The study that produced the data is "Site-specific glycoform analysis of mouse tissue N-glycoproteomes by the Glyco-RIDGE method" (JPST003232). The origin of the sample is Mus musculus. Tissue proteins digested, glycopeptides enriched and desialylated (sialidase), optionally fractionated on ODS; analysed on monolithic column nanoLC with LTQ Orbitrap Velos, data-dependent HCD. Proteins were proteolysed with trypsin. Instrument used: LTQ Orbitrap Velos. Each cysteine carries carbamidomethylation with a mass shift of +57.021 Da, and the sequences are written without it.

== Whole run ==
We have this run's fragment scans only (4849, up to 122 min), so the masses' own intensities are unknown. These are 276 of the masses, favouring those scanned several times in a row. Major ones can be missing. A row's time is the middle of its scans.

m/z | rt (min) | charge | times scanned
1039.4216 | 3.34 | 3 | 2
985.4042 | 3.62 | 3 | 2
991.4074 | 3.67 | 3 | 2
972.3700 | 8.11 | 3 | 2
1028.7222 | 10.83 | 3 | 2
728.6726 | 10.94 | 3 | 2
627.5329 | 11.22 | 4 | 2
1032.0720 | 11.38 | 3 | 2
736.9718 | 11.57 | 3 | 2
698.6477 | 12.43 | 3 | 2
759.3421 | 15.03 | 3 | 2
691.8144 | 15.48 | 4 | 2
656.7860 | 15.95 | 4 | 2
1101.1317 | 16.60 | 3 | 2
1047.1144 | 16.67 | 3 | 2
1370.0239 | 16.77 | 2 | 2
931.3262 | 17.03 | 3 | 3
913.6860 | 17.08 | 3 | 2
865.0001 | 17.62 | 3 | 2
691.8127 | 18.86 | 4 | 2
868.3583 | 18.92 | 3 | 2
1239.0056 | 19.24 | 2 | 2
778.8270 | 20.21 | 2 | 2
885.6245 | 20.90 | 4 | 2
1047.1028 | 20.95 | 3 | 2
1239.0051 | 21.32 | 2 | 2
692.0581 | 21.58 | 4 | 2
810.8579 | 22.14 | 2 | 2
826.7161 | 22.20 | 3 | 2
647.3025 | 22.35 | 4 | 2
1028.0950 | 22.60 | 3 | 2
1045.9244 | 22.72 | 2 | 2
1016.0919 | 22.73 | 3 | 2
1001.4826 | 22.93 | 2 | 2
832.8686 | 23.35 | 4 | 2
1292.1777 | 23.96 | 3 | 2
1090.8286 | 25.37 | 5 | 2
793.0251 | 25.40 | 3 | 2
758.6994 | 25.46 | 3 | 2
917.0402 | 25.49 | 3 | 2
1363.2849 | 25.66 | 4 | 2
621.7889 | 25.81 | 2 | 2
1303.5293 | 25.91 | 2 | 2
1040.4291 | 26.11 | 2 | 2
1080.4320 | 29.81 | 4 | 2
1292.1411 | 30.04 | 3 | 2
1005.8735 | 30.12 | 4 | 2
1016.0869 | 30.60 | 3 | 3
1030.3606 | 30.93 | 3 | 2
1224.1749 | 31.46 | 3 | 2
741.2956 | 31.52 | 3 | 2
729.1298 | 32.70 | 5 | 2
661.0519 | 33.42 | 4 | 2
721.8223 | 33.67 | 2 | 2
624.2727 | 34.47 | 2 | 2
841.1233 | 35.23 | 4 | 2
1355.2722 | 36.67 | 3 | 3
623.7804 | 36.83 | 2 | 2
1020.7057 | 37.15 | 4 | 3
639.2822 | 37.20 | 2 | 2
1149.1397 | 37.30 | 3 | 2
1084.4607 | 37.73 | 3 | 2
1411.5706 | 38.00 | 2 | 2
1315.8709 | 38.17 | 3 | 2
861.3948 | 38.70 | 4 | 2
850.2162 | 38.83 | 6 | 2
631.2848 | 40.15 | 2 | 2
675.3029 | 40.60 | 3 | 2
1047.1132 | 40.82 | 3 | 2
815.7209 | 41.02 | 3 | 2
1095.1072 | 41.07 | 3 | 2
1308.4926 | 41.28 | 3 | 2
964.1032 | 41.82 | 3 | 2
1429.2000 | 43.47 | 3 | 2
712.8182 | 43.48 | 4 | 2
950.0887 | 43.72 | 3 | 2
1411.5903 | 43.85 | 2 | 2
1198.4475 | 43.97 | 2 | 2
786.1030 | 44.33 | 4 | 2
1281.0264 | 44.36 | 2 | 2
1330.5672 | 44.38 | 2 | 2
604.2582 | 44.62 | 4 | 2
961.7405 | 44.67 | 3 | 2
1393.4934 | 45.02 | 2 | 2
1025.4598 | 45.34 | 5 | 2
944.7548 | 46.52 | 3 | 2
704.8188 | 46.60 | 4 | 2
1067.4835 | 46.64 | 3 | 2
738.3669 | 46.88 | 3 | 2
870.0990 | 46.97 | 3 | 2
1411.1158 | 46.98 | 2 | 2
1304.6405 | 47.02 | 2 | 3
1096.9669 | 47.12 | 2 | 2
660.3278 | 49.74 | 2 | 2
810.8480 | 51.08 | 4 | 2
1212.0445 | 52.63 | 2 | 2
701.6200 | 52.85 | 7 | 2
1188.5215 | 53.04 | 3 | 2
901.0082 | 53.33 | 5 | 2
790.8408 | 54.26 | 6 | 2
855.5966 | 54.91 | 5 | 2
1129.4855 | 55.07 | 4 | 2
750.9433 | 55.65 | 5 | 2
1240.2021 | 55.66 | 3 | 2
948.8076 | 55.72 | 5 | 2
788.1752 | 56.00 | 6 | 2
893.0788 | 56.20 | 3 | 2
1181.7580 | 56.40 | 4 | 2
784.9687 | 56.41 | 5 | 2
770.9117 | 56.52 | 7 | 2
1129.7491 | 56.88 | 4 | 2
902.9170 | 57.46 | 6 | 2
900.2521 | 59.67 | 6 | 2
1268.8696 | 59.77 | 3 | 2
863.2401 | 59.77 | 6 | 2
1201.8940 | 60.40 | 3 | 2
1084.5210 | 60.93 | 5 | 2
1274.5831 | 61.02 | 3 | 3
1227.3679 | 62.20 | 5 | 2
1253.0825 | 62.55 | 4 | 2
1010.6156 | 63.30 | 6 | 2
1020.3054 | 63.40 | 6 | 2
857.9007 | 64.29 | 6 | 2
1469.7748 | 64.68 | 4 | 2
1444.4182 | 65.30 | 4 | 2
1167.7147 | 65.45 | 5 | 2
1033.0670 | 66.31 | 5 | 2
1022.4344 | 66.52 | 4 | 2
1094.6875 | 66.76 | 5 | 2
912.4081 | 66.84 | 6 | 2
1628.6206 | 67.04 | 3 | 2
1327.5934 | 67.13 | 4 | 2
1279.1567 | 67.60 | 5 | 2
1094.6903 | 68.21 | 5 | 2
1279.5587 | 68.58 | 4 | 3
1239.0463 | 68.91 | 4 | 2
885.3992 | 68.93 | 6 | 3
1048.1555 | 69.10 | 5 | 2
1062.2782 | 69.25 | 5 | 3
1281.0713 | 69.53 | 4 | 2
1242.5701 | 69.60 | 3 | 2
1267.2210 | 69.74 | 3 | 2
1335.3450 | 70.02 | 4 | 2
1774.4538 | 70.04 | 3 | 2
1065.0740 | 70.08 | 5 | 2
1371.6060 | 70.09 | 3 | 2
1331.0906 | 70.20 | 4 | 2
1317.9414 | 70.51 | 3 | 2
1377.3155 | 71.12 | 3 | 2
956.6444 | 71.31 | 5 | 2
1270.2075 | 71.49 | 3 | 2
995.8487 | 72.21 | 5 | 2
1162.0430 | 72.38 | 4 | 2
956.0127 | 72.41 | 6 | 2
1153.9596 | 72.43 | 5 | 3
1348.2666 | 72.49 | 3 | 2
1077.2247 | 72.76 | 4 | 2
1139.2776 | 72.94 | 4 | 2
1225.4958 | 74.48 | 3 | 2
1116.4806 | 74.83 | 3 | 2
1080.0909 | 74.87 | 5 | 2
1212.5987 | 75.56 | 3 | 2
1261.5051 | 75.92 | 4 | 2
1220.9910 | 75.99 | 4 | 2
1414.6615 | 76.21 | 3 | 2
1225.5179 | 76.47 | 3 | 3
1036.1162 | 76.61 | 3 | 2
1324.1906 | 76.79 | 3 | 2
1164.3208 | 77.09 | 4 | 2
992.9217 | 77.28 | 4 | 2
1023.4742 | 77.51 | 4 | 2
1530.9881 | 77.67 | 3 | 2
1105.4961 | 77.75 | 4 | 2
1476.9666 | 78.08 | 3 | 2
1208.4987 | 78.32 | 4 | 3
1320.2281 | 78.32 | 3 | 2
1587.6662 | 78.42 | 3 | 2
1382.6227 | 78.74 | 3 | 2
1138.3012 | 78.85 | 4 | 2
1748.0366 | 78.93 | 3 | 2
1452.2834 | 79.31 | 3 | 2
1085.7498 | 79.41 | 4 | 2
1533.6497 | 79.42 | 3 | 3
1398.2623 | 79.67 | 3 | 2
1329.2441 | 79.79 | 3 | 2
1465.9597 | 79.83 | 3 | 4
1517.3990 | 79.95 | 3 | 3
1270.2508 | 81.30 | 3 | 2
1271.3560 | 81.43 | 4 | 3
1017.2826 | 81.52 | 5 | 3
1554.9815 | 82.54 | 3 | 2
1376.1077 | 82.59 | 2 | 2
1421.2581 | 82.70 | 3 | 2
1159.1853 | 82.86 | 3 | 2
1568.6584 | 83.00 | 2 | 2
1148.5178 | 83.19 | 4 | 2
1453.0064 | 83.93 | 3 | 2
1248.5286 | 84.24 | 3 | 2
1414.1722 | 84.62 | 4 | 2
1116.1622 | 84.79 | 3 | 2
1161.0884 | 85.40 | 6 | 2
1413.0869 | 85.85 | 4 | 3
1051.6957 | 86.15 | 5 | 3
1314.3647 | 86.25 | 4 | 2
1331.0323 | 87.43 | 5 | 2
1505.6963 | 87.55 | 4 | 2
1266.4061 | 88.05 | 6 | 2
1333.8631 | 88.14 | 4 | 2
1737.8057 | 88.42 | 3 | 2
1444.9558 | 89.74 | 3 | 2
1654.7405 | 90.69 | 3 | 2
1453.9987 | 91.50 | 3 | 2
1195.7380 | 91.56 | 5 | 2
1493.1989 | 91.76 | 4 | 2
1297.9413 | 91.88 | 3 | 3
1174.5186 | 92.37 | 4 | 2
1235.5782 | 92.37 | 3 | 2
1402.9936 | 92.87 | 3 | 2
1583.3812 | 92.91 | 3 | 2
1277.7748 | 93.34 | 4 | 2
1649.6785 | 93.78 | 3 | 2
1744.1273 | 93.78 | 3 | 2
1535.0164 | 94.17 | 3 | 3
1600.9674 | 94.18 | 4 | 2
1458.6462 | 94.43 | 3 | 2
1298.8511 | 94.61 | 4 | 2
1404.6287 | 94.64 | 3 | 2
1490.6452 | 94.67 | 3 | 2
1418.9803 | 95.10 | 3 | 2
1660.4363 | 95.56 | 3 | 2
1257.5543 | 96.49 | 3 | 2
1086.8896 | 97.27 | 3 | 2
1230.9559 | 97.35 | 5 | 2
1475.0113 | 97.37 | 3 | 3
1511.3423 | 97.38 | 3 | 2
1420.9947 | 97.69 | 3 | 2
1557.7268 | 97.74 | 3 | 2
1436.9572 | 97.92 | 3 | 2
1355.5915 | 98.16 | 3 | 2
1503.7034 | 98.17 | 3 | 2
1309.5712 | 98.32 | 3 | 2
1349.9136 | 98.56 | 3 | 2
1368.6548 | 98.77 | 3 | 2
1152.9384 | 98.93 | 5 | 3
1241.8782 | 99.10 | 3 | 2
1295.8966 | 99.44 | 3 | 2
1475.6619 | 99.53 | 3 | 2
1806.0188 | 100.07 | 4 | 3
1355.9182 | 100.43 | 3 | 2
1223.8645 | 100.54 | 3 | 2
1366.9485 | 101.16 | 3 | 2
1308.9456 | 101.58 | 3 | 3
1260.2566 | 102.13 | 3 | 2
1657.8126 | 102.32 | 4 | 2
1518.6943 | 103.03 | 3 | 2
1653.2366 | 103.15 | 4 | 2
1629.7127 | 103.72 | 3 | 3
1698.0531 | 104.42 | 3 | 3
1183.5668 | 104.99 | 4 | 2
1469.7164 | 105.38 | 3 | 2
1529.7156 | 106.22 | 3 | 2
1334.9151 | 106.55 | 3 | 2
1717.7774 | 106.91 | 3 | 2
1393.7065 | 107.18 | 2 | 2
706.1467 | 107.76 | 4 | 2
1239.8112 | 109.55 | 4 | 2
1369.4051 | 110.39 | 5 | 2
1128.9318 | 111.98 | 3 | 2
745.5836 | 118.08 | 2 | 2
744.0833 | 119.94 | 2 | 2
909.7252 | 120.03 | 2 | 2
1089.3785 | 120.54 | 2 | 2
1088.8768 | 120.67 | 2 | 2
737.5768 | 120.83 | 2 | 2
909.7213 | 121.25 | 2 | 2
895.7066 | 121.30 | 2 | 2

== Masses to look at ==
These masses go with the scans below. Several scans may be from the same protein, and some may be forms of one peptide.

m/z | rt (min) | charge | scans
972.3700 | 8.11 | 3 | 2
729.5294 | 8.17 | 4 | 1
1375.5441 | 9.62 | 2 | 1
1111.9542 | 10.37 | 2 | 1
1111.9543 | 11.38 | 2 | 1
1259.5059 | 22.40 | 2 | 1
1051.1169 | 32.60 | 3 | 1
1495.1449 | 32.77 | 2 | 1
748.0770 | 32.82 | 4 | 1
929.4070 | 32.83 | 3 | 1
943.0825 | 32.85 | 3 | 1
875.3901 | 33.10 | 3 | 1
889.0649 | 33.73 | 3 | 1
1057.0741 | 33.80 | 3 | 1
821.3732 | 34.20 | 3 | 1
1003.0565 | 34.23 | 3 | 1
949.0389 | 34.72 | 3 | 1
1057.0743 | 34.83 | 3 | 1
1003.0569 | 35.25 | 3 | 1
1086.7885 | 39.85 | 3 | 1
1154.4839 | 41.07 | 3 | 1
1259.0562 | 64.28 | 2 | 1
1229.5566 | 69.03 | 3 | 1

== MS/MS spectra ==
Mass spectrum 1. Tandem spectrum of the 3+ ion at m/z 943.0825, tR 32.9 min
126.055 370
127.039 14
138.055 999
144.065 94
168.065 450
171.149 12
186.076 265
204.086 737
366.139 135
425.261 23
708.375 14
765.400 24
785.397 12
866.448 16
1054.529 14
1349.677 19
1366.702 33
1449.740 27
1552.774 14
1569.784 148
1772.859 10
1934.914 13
Best candidate: VVN[+1460.5288]STTGPGEHLR - probable, 90%
Protein: Thrombospondin-1 (Thbs1, P35441)
Fragment ions: 138.06 [HexNAc fragment oxonium], 144.07 [HexNAc fragment oxonium], 168.07 [HexNAc-2H2O oxonium], 171.15 [a2], 186.08 [HexNAc-H2O oxonium], 204.09 [HexNAc oxonium], 366.14 [HexHexNAc oxonium], 425.26 [y3], 708.38 [y6], 765.40 [y7], 785.40 [Y1^2+], 866.45 [y8], 1054.53 [y10], 1366.70 [Y0], 1569.78 [Y1], 1772.86 [Y2], 1934.91 [Y3]

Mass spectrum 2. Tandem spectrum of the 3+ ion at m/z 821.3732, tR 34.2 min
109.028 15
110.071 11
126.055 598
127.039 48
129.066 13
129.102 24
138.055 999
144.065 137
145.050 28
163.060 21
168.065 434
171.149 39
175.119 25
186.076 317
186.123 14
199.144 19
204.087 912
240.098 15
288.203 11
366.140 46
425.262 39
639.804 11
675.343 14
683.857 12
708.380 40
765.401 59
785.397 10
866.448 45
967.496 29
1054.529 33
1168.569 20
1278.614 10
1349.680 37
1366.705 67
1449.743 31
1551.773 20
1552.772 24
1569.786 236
Best candidate: VVN[+1095.3966]STTGPGEHLR - probable, 90%
Protein: Thrombospondin-1 (Thbs1, P35441)
Fragment ions: 110.07 [imm(H)], 138.06 [HexNAc fragment oxonium], 144.07 [HexNAc fragment oxonium], 168.07 [HexNAc-2H2O oxonium], 171.15 [a2], 175.12 [y1], 186.08 [HexNAc-H2O oxonium], 199.14 [b2], 204.09 [HexNAc oxonium], 288.20 [y2], 366.14 [HexHexNAc oxonium], 425.26 [y3], 683.86 [Y0^2+], 708.38 [y6], 765.40 [y7], 785.40 [Y1^2+], 866.45 [y8], 967.50 [y9], 1054.53 [y10], 1168.57 [y11], 1366.71 [Y0], 1569.79 [Y1]

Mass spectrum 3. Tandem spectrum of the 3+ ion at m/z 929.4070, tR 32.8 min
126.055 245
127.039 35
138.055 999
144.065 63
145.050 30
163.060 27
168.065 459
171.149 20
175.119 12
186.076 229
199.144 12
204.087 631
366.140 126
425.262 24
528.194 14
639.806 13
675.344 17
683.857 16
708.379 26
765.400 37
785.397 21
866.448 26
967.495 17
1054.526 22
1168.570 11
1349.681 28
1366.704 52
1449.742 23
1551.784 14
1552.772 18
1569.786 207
Best candidate: VVN[+1419.5022]STTGPGEHLR - probable, 90%
Protein: Thrombospondin-1 (Thbs1, P35441)
Fragment ions: 138.06 [HexNAc fragment oxonium], 144.07 [HexNAc fragment oxonium], 168.07 [HexNAc-2H2O oxonium], 171.15 [a2], 175.12 [y1], 186.08 [HexNAc-H2O oxonium], 199.14 [b2], 204.09 [HexNAc oxonium], 366.14 [HexHexNAc oxonium], 425.26 [y3], 528.19 [Hex2HexNAc oxonium], 683.86 [Y0^2+], 708.38 [y6], 765.40 [y7], 785.40 [Y1^2+], 866.45 [y8], 967.50 [y9], 1054.53 [y10], 1168.57 [y11], 1366.70 [Y0], 1569.79 [Y1]

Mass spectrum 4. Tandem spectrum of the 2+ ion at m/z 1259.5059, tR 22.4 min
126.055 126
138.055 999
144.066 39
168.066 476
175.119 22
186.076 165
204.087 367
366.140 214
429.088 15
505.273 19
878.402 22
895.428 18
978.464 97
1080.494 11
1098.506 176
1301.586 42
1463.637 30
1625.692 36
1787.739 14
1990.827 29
Best candidate: FN[+1622.5816]ETTQR - probable, 90%
Protein: Afamin (Afm, O89020)
Fragment ions: 138.06 [HexNAc fragment oxonium], 144.07 [HexNAc fragment oxonium], 168.07 [HexNAc-2H2O oxonium], 175.12 [y1], 186.08 [HexNAc-H2O oxonium], 204.09 [HexNAc oxonium], 366.14 [HexHexNAc oxonium], 505.27 [y4], 895.43 [Y0], 1098.51 [Y1], 1301.59 [Y2], 1463.64 [Y3], 1625.69 [Y4], 1787.74 [Y5]

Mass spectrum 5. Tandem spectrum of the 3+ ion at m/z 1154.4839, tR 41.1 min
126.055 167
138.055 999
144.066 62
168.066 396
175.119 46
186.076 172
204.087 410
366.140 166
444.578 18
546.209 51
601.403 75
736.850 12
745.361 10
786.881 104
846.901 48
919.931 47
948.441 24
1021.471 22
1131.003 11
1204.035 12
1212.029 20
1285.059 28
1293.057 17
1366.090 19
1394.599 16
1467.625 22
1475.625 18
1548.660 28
Best candidate: NRCDNNDTIIVR with an N-glycan of composition HexNAc5Hex5Fuc1 (+1971.719 Da); the site is not settled - probable, 90%
Protein: Stabilin-2 (Stab2, Q8R4U0)
Fragment ions: 138.06 [HexNAc fragment oxonium], 144.07 [HexNAc fragment oxonium], 168.07 [HexNAc-2H2O oxonium], 175.12 [y1], 186.08 [HexNAc-H2O oxonium], 204.09 [HexNAc oxonium], 366.14 [HexHexNAc oxonium], 546.21 [b4], 601.40 [y5], 745.36 [Y0^2+], 846.90 [Y1^2+], 919.93 [Y1+Fuc^2+], 948.44 [Y2^2+], 1021.47 [Y2+Fuc^2+]

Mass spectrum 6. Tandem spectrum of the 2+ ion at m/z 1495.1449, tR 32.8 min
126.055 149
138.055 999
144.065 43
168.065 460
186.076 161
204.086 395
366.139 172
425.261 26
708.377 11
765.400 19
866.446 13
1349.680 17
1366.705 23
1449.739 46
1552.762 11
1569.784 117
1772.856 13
Best candidate: VVN[+1622.5816]STTGPGEHLR - probable, 90%
Protein: Thrombospondin-1 (Thbs1, P35441)
Fragment ions: 138.06 [HexNAc fragment oxonium], 144.07 [HexNAc fragment oxonium], 168.07 [HexNAc-2H2O oxonium], 186.08 [HexNAc-H2O oxonium], 204.09 [HexNAc oxonium], 366.14 [HexHexNAc oxonium], 425.26 [y3], 708.38 [y6], 765.40 [y7], 866.45 [y8], 1366.71 [Y0], 1569.78 [Y1], 1772.86 [Y2]

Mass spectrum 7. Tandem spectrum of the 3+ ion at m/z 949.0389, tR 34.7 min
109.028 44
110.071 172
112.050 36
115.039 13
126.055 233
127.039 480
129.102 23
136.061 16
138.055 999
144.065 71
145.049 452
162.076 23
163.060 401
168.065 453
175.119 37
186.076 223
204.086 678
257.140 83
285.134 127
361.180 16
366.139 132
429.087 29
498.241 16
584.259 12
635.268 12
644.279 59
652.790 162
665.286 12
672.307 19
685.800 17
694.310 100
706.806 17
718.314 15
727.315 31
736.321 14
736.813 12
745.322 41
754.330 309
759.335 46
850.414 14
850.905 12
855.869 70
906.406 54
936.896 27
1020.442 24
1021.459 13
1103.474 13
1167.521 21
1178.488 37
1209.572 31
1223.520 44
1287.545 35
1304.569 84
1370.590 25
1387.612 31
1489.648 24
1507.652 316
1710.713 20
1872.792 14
Best candidate: HFN[+1540.5285]FSSSHGER - probable, 90%
Protein: Integrin alpha-D (Itgad, Q3V0T4)
Fragment ions: 110.07 [imm(H)], 138.06 [HexNAc fragment oxonium], 144.07 [HexNAc fragment oxonium], 168.07 [HexNAc-2H2O oxonium], 175.12 [y1], 186.08 [HexNAc-H2O oxonium], 204.09 [HexNAc oxonium], 257.14 [a2], 285.13 [b2], 361.18 [y3], 366.14 [HexHexNAc oxonium], 498.24 [y4], 584.26 [y10^2+], 652.79 [Y0^2+], 672.31 [y6], 754.33 [Y1^2+], 759.34 [y7], 855.87 [Y2^2+], 906.41 [y8], 936.90 [Y3^2+], 1020.44 [y9], 1167.52 [y10], 1304.57 [Y0], 1507.65 [Y1], 1710.71 [Y2], 1872.79 [Y3]

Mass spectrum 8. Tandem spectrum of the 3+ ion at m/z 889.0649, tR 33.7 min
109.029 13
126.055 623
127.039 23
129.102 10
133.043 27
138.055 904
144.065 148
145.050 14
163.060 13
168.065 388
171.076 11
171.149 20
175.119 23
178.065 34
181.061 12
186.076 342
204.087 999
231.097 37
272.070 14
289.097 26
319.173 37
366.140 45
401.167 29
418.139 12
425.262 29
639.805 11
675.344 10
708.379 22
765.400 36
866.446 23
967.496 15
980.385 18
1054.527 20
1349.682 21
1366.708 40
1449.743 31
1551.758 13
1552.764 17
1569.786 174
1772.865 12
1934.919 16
Best candidate: VVN[+1298.4760]STTGPGEHLR - probable, 90%
Protein: Thrombospondin-1 (Thbs1, P35441)
Fragment ions: 138.06 [HexNAc fragment oxonium], 144.07 [HexNAc fragment oxonium], 168.07 [HexNAc-2H2O oxonium], 171.15 [a2], 175.12 [y1], 186.08 [HexNAc-H2O oxonium], 204.09 [HexNAc oxonium], 366.14 [HexHexNAc oxonium], 425.26 [y3], 708.38 [y6], 765.40 [y7], 866.45 [y8], 967.50 [y9], 1054.53 [y10], 1366.71 [Y0], 1569.79 [Y1], 1772.87 [Y2], 1934.92 [Y3]

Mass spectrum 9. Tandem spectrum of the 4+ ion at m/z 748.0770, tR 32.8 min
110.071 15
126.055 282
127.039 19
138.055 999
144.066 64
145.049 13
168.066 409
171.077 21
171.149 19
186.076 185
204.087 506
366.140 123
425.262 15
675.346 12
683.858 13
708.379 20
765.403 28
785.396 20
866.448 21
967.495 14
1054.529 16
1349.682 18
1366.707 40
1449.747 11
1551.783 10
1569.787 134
Best candidate: VVN[+1622.5816]STTGPGEHLR - probable, 90%
Protein: Thrombospondin-1 (Thbs1, P35441)
Fragment ions: 110.07 [imm(H)], 138.06 [HexNAc fragment oxonium], 144.07 [HexNAc fragment oxonium], 168.07 [HexNAc-2H2O oxonium], 171.15 [a2], 186.08 [HexNAc-H2O oxonium], 204.09 [HexNAc oxonium], 366.14 [HexHexNAc oxonium], 425.26 [y3], 683.86 [Y0^2+], 708.38 [y6], 765.40 [y7], 785.40 [Y1^2+], 866.45 [y8], 967.50 [y9], 1054.53 [y10], 1366.71 [Y0], 1569.79 [Y1]

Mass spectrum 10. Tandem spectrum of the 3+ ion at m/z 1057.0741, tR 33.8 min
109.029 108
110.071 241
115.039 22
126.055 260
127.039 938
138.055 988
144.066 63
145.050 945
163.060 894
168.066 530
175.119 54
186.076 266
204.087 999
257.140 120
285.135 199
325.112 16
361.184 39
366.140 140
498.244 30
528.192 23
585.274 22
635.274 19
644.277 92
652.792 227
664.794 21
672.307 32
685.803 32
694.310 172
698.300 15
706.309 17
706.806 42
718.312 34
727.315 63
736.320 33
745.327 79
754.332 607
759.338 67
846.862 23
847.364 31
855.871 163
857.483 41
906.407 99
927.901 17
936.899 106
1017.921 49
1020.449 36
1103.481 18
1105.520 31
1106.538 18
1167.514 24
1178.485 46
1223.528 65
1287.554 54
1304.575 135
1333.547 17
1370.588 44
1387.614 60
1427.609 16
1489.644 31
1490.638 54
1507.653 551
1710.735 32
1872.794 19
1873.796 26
Best candidate: HFN[+1864.6342]FSSSHGER - probable, 90%
Protein: Integrin alpha-D (Itgad, Q3V0T4)
Fragment ions: 110.07 [imm(H)], 138.06 [HexNAc fragment oxonium], 144.07 [HexNAc fragment oxonium], 168.07 [HexNAc-2H2O oxonium], 175.12 [y1], 186.08 [HexNAc-H2O oxonium], 204.09 [HexNAc oxonium], 257.14 [a2], 285.14 [b2], 361.18 [y3], 366.14 [HexHexNAc oxonium], 498.24 [y4], 528.19 [Hex2HexNAc oxonium], 585.27 [y5], 652.79 [Y0^2+], 672.31 [y6], 754.33 [Y1^2+], 759.34 [y7], 855.87 [Y2^2+], 906.41 [y8], 936.90 [Y3^2+], 1017.92 [Y4^2+], 1020.45 [y9], 1167.51 [y10], 1304.58 [Y0], 1507.65 [Y1], 1710.74 [Y2], 1872.79 [Y3], 1873.80 [Y3 isotope]

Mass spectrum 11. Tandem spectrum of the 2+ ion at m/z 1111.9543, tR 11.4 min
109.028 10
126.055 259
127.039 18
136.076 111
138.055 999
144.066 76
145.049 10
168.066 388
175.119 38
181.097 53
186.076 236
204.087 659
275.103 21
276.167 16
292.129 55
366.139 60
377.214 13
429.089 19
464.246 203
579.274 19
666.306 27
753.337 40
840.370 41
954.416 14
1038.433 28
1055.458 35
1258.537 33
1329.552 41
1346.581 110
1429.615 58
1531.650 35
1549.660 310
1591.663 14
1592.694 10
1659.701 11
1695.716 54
Best candidate: YQTN[+876.3223]SSSDSTTR - probable, 90%
Protein: Mast cell protease-11 (Prss34, Q80UR4)
Fragment ions: 136.08 [imm(Y)], 138.06 [HexNAc fragment oxonium], 144.07 [HexNAc fragment oxonium], 168.07 [HexNAc-2H2O oxonium], 175.12 [y1], 186.08 [HexNAc-H2O oxonium], 204.09 [HexNAc oxonium], 275.10 [b2-NH3], 276.17 [y2], 292.13 [b2], 366.14 [HexHexNAc oxonium], 377.21 [y3], 464.25 [y4], 579.27 [y5], 666.31 [y6], 753.34 [y7], 840.37 [y8], 954.42 [y9], 1038.43 [y10-NH3], 1055.46 [y10], 1346.58 [Y0], 1549.66 [Y1], 1695.72 [Y1+Fuc]

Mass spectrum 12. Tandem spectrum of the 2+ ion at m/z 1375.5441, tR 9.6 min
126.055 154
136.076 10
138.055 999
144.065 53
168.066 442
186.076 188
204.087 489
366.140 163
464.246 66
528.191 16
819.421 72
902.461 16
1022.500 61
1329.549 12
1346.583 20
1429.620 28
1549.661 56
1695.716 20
Best candidate: not identified

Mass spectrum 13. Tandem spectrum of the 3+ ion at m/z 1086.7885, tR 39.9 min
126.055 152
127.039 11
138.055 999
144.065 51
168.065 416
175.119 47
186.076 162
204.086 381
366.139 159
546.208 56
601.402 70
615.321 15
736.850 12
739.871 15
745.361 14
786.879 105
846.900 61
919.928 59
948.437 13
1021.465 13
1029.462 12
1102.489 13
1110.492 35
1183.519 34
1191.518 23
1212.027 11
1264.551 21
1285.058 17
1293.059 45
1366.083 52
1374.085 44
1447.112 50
Best candidate: NRCDNNDTIIVR + an N-glycan of composition HexNAc4Hex5Fuc1 (+1768.640 Da) (site open) - probable, 90%
Protein: Stabilin-2 (Stab2, Q8R4U0)
Fragment ions: 138.06 [HexNAc fragment oxonium], 144.07 [HexNAc fragment oxonium], 168.07 [HexNAc-2H2O oxonium], 175.12 [y1], 186.08 [HexNAc-H2O oxonium], 204.09 [HexNAc oxonium], 366.14 [HexHexNAc oxonium], 546.21 [b4], 601.40 [y5], 745.36 [Y0^2+], 846.90 [Y1^2+], 919.93 [Y1+Fuc^2+], 948.44 [Y2^2+], 1021.47 [Y2+Fuc^2+], 1029.46 [Y3^2+], 1110.49 [Y4^2+], 1191.52 [Y5^2+]

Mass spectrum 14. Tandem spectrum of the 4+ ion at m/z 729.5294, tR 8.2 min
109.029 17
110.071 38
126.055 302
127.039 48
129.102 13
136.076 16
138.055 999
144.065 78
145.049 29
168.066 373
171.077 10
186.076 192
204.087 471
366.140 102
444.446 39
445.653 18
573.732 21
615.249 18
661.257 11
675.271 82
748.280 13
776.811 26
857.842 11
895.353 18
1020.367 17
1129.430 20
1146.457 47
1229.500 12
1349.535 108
Best candidate: HNFSHCCGK, glycosylated (about 1769 Da of glycan, composition uncertain) - probable, 90%
Protein: Afamin (Afm, O89020)
Fragment ions: 110.07 [imm(H)], 129.10 [y1-H2O], 138.06 [HexNAc fragment oxonium], 144.07 [HexNAc fragment oxonium], 168.07 [HexNAc-2H2O oxonium], 186.08 [HexNAc-H2O oxonium], 204.09 [HexNAc oxonium], 366.14 [HexHexNAc oxonium], 573.73 [Y0^2+], 661.26 [y5], 675.27 [Y1^2+], 748.28 [y6], 776.81 [Y2^2+], 857.84 [Y3^2+], 895.35 [y7], 1146.46 [Y0], 1349.54 [Y1]

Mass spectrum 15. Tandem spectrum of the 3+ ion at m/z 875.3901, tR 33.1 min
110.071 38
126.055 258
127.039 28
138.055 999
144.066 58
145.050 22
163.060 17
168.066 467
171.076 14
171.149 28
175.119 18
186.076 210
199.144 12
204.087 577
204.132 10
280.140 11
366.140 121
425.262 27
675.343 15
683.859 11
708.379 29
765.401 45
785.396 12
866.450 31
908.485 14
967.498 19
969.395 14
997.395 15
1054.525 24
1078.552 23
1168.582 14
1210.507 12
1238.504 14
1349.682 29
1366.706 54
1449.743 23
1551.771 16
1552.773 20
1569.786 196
Best candidate: VVN[+1257.4494]STTGPGEHLR - probable, 90%
Protein: Thrombospondin-1 (Thbs1, P35441)
Fragment ions: 110.07 [imm(H)], 138.06 [HexNAc fragment oxonium], 144.07 [HexNAc fragment oxonium], 168.07 [HexNAc-2H2O oxonium], 171.15 [a2], 175.12 [y1], 186.08 [HexNAc-H2O oxonium], 199.14 [b2], 204.09 [HexNAc oxonium], 366.14 [HexHexNAc oxonium], 425.26 [y3], 683.86 [Y0^2+], 708.38 [y6], 765.40 [y7], 785.40 [Y1^2+], 866.45 [y8], 967.50 [y9], 1054.53 [y10], 1168.58 [y11], 1366.71 [Y0], 1569.79 [Y1]

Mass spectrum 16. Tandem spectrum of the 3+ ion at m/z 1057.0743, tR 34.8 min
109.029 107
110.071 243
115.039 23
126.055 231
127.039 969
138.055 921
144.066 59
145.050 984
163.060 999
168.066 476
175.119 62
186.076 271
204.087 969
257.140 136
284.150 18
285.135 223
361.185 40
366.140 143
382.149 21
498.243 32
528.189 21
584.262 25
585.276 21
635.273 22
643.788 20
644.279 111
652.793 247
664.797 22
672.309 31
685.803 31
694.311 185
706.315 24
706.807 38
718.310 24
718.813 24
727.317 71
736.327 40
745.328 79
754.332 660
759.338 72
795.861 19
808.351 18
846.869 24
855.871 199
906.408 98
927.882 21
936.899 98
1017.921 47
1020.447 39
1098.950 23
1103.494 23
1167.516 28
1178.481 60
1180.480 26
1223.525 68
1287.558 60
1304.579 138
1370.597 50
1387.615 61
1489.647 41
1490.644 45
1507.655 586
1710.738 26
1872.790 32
Best candidate: HFN[+1864.6342]FSSSHGER - probable, 90%
Protein: Integrin alpha-D (Itgad, Q3V0T4)
Fragment ions: 110.07 [imm(H)], 138.06 [HexNAc fragment oxonium], 144.07 [HexNAc fragment oxonium], 168.07 [HexNAc-2H2O oxonium], 175.12 [y1], 186.08 [HexNAc-H2O oxonium], 204.09 [HexNAc oxonium], 257.14 [a2], 285.14 [b2], 361.19 [y3], 366.14 [HexHexNAc oxonium], 382.15 [b3-NH3], 498.24 [y4], 528.19 [Hex2HexNAc oxonium], 584.26 [y10^2+], 585.28 [y5], 652.79 [Y0^2+], 672.31 [y6], 754.33 [Y1^2+], 759.34 [y7], 855.87 [Y2^2+], 906.41 [y8], 936.90 [Y3^2+], 1017.92 [Y4^2+], 1020.45 [y9], 1098.95 [Y5^2+], 1167.52 [y10], 1304.58 [Y0], 1507.66 [Y1], 1710.74 [Y2], 1872.79 [Y3]

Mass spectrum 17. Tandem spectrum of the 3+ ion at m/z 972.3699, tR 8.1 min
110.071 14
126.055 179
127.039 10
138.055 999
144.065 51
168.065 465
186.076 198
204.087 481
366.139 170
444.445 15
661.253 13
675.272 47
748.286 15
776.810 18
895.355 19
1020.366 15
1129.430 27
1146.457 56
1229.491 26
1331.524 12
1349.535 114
Best candidate: HNFSHCCGK carrying about 1769 Da of N-glycan of unsettled composition - probable, 90%
Protein: Afamin (Afm, O89020)
Fragment ions: 110.07 [imm(H)], 138.06 [HexNAc fragment oxonium], 144.07 [HexNAc fragment oxonium], 168.07 [HexNAc-2H2O oxonium], 186.08 [HexNAc-H2O oxonium], 204.09 [HexNAc oxonium], 366.14 [HexHexNAc oxonium], 661.25 [y5], 675.27 [Y1^2+], 748.29 [y6], 776.81 [Y2^2+], 895.36 [y7], 1146.46 [Y0], 1349.54 [Y1]

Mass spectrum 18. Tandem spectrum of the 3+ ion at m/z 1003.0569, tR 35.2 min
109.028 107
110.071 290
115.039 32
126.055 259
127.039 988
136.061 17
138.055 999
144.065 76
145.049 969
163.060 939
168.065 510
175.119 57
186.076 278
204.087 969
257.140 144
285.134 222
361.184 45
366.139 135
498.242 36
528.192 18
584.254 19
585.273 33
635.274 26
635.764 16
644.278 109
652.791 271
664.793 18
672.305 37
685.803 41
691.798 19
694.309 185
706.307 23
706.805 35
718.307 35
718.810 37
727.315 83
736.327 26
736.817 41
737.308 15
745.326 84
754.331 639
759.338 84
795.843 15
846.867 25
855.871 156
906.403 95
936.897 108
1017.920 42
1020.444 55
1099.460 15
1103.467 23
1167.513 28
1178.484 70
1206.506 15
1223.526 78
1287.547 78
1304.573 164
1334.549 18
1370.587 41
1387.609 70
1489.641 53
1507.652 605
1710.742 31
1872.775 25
Best candidate: HFN[+1702.5813]FSSSHGER - probable, 90%
Protein: Integrin alpha-D (Itgad, Q3V0T4)
Fragment ions: 110.07 [imm(H)], 138.06 [HexNAc fragment oxonium], 144.07 [HexNAc fragment oxonium], 168.07 [HexNAc-2H2O oxonium], 175.12 [y1], 186.08 [HexNAc-H2O oxonium], 204.09 [HexNAc oxonium], 257.14 [a2], 285.13 [b2], 361.18 [y3], 366.14 [HexHexNAc oxonium], 498.24 [y4], 528.19 [Hex2HexNAc oxonium], 585.27 [y5], 652.79 [Y0^2+], 672.31 [y6], 754.33 [Y1^2+], 759.34 [y7], 855.87 [Y2^2+], 906.40 [y8], 936.90 [Y3^2+], 1017.92 [Y4^2+], 1020.44 [y9], 1167.51 [y10], 1304.57 [Y0], 1507.65 [Y1], 1710.74 [Y2], 1872.78 [Y3]

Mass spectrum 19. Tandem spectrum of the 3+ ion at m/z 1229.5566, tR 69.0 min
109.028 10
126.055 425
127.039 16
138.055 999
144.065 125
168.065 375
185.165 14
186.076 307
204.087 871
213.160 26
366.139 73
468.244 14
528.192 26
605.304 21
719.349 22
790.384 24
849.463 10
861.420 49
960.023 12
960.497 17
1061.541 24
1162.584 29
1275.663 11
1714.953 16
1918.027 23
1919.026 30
Best candidate: VLLNLTTVAANHGYTK, glycosylated (about 1972 Da of glycan, composition uncertain) - probable, 90%
Protein: Stabilin-2 (Stab2, Q8R4U0)
Fragment ions: 138.06 [HexNAc fragment oxonium], 144.07 [HexNAc fragment oxonium], 168.07 [HexNAc-2H2O oxonium], 185.17 [a2], 186.08 [HexNAc-H2O oxonium], 204.09 [HexNAc oxonium], 213.16 [b2], 366.14 [HexHexNAc oxonium], 468.24 [y4], 528.19 [Hex2HexNAc oxonium], 605.30 [y5], 719.35 [y6], 790.38 [y7], 861.42 [y8], 960.50 [y9], 1061.54 [y10], 1162.58 [y11], 1275.66 [y12], 1714.95 [Y0], 1918.03 [Y1], 1919.03 [Y1 isotope]

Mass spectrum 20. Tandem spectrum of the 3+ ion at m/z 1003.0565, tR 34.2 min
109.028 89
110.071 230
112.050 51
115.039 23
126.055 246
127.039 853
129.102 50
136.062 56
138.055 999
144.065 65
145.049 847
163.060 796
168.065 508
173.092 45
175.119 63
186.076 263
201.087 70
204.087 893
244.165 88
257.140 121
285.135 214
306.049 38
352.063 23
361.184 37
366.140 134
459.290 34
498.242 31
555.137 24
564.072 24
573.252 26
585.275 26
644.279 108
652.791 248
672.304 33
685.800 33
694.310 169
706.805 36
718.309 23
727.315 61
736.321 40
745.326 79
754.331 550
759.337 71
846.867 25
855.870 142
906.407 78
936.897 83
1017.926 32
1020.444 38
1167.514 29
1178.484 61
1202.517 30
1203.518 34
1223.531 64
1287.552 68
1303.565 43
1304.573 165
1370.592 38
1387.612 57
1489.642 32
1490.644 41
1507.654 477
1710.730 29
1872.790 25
Best candidate: HFN[+1702.5813]FSSSHGER - probable, 90%
Protein: Integrin alpha-D (Itgad, Q3V0T4)
Fragment ions: 110.07 [imm(H)], 138.06 [HexNAc fragment oxonium], 144.07 [HexNAc fragment oxonium], 168.07 [HexNAc-2H2O oxonium], 175.12 [y1], 186.08 [HexNAc-H2O oxonium], 204.09 [HexNAc oxonium], 257.14 [a2], 285.14 [b2], 361.18 [y3], 366.14 [HexHexNAc oxonium], 498.24 [y4], 585.28 [y5], 652.79 [Y0^2+], 672.30 [y6], 754.33 [Y1^2+], 759.34 [y7], 855.87 [Y2^2+], 906.41 [y8], 936.90 [Y3^2+], 1017.93 [Y4^2+], 1020.44 [y9], 1167.51 [y10], 1304.57 [Y0], 1507.65 [Y1], 1710.73 [Y2], 1872.79 [Y3]

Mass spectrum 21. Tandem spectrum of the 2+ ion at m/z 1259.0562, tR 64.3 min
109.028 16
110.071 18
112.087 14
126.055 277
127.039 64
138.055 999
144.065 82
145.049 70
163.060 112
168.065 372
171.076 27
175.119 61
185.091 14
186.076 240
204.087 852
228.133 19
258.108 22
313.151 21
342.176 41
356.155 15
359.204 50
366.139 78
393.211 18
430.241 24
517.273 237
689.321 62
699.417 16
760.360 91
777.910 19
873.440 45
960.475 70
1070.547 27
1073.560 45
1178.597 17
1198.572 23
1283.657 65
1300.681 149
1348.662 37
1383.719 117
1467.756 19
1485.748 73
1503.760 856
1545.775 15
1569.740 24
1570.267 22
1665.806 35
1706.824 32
Best candidate: LN[+1216.4229]LSLAGDSAPSR - probable, 90%
Protein: Integrin alpha-D (Itgad, Q3V0T4)
Fragment ions: 112.09 [imm(R-NH3)], 138.06 [HexNAc fragment oxonium], 144.07 [HexNAc fragment oxonium], 168.07 [HexNAc-2H2O oxonium], 175.12 [y1], 185.09 [PS internal], 186.08 [HexNAc-H2O oxonium], 204.09 [HexNAc oxonium], 228.13 [b2], 342.18 [y3-NH3], 359.20 [y3], 366.14 [HexHexNAc oxonium], 430.24 [y4], 517.27 [y5], 689.32 [y7], 760.36 [y8], 873.44 [y9], 960.48 [y10], 1073.56 [y11], 1300.68 [Y0], 1503.76 [Y1]

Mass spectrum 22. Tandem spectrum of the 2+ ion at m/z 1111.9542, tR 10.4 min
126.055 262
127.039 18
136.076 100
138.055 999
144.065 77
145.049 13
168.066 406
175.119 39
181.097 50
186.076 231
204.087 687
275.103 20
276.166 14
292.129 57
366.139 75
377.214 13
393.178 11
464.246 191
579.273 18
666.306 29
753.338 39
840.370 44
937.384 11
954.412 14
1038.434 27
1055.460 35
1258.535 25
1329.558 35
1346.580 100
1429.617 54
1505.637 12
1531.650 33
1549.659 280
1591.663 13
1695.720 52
Best candidate: YQTN[+876.3223]SSSDSTTR - probable, 90%
Protein: Mast cell protease-11 (Prss34, Q80UR4)
Fragment ions: 136.08 [imm(Y)], 138.06 [HexNAc fragment oxonium], 144.07 [HexNAc fragment oxonium], 168.07 [HexNAc-2H2O oxonium], 175.12 [y1], 186.08 [HexNAc-H2O oxonium], 204.09 [HexNAc oxonium], 275.10 [b2-NH3], 276.17 [y2], 292.13 [b2], 366.14 [HexHexNAc oxonium], 377.21 [y3], 393.18 [b3], 464.25 [y4], 579.27 [y5], 666.31 [y6], 753.34 [y7], 840.37 [y8], 937.38 [y9-NH3], 954.41 [y9], 1038.43 [y10-NH3], 1055.46 [y10], 1346.58 [Y0], 1549.66 [Y1], 1695.72 [Y1+Fuc]

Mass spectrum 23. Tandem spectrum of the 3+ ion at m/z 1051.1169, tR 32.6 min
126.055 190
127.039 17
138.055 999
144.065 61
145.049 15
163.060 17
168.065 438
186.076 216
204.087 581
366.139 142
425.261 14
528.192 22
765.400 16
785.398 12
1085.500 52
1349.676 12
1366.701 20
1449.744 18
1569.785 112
Best candidate: none found

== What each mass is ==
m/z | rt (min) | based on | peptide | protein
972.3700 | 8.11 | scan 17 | HNFSHCCGK plus an N-glycan near 1769 Da; its composition is open | Afm
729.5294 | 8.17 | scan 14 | HNFSHCCGK, glycosylated (about 1769 Da of glycan, composition uncertain) | Afm
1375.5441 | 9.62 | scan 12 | unassigned | -
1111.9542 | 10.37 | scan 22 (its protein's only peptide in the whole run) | YQTN[+876.3223]SSSDSTTR | Prss34 (rests on one peptide)
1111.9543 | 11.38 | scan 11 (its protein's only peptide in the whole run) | YQTN[+876.3223]SSSDSTTR | Prss34 (rests on one peptide)
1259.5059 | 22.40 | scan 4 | FN[+1622.5816]ETTQR | Afm
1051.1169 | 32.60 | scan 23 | unassigned | -
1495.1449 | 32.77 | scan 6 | VVN[+1622.5816]STTGPGEHLR | Thbs1
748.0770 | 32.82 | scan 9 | VVN[+1622.5816]STTGPGEHLR | Thbs1
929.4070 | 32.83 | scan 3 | VVN[+1419.5022]STTGPGEHLR | Thbs1
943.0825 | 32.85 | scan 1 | VVN[+1460.5288]STTGPGEHLR | Thbs1
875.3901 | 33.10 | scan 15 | VVN[+1257.4494]STTGPGEHLR | Thbs1
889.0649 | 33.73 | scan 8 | VVN[+1298.4760]STTGPGEHLR | Thbs1
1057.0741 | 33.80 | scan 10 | HFN[+1864.6342]FSSSHGER | Itgad
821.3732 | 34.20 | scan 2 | VVN[+1095.3966]STTGPGEHLR | Thbs1
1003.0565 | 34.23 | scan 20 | HFN[+1702.5813]FSSSHGER | Itgad
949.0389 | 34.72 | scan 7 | HFN[+1540.5285]FSSSHGER | Itgad
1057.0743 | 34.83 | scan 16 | HFN[+1864.6342]FSSSHGER | Itgad
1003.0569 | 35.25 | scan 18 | HFN[+1702.5813]FSSSHGER | Itgad
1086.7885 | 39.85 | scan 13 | NRCDNNDTIIVR, carrying an N-glycan of composition HexNAc4Hex5Fuc1 (+1768.640 Da) at an undetermined site | Stab2
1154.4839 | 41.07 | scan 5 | NRCDNNDTIIVR plus an N-glycan of composition HexNAc5Hex5Fuc1 (+1971.719 Da), site not determined | Stab2
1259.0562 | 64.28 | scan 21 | LN[+1216.4229]LSLAGDSAPSR | Itgad
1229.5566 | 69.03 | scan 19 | VLLNLTTVAANHGYTK carrying about 1972 Da of N-glycan of unsettled composition | Stab2

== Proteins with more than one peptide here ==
- Scans 4, 14 and 17: 2 peptides of Afamin (Afm, O89020). These scans cover residues 108-116 and 401-407 of its 608 residues.
- Scans 5, 13 and 19: 2 peptides of Stabilin-2 (Stab2, Q8R4U0). These scans cover residues 1278-1289 and 1747-1762 of its 2559 residues.
- Scans 7, 10, 16, 18, 20 and 21: 2 peptides of Integrin alpha-D (Itgad, Q3V0T4). These scans cover residues 740-752 and 941-951 of its 1168 residues.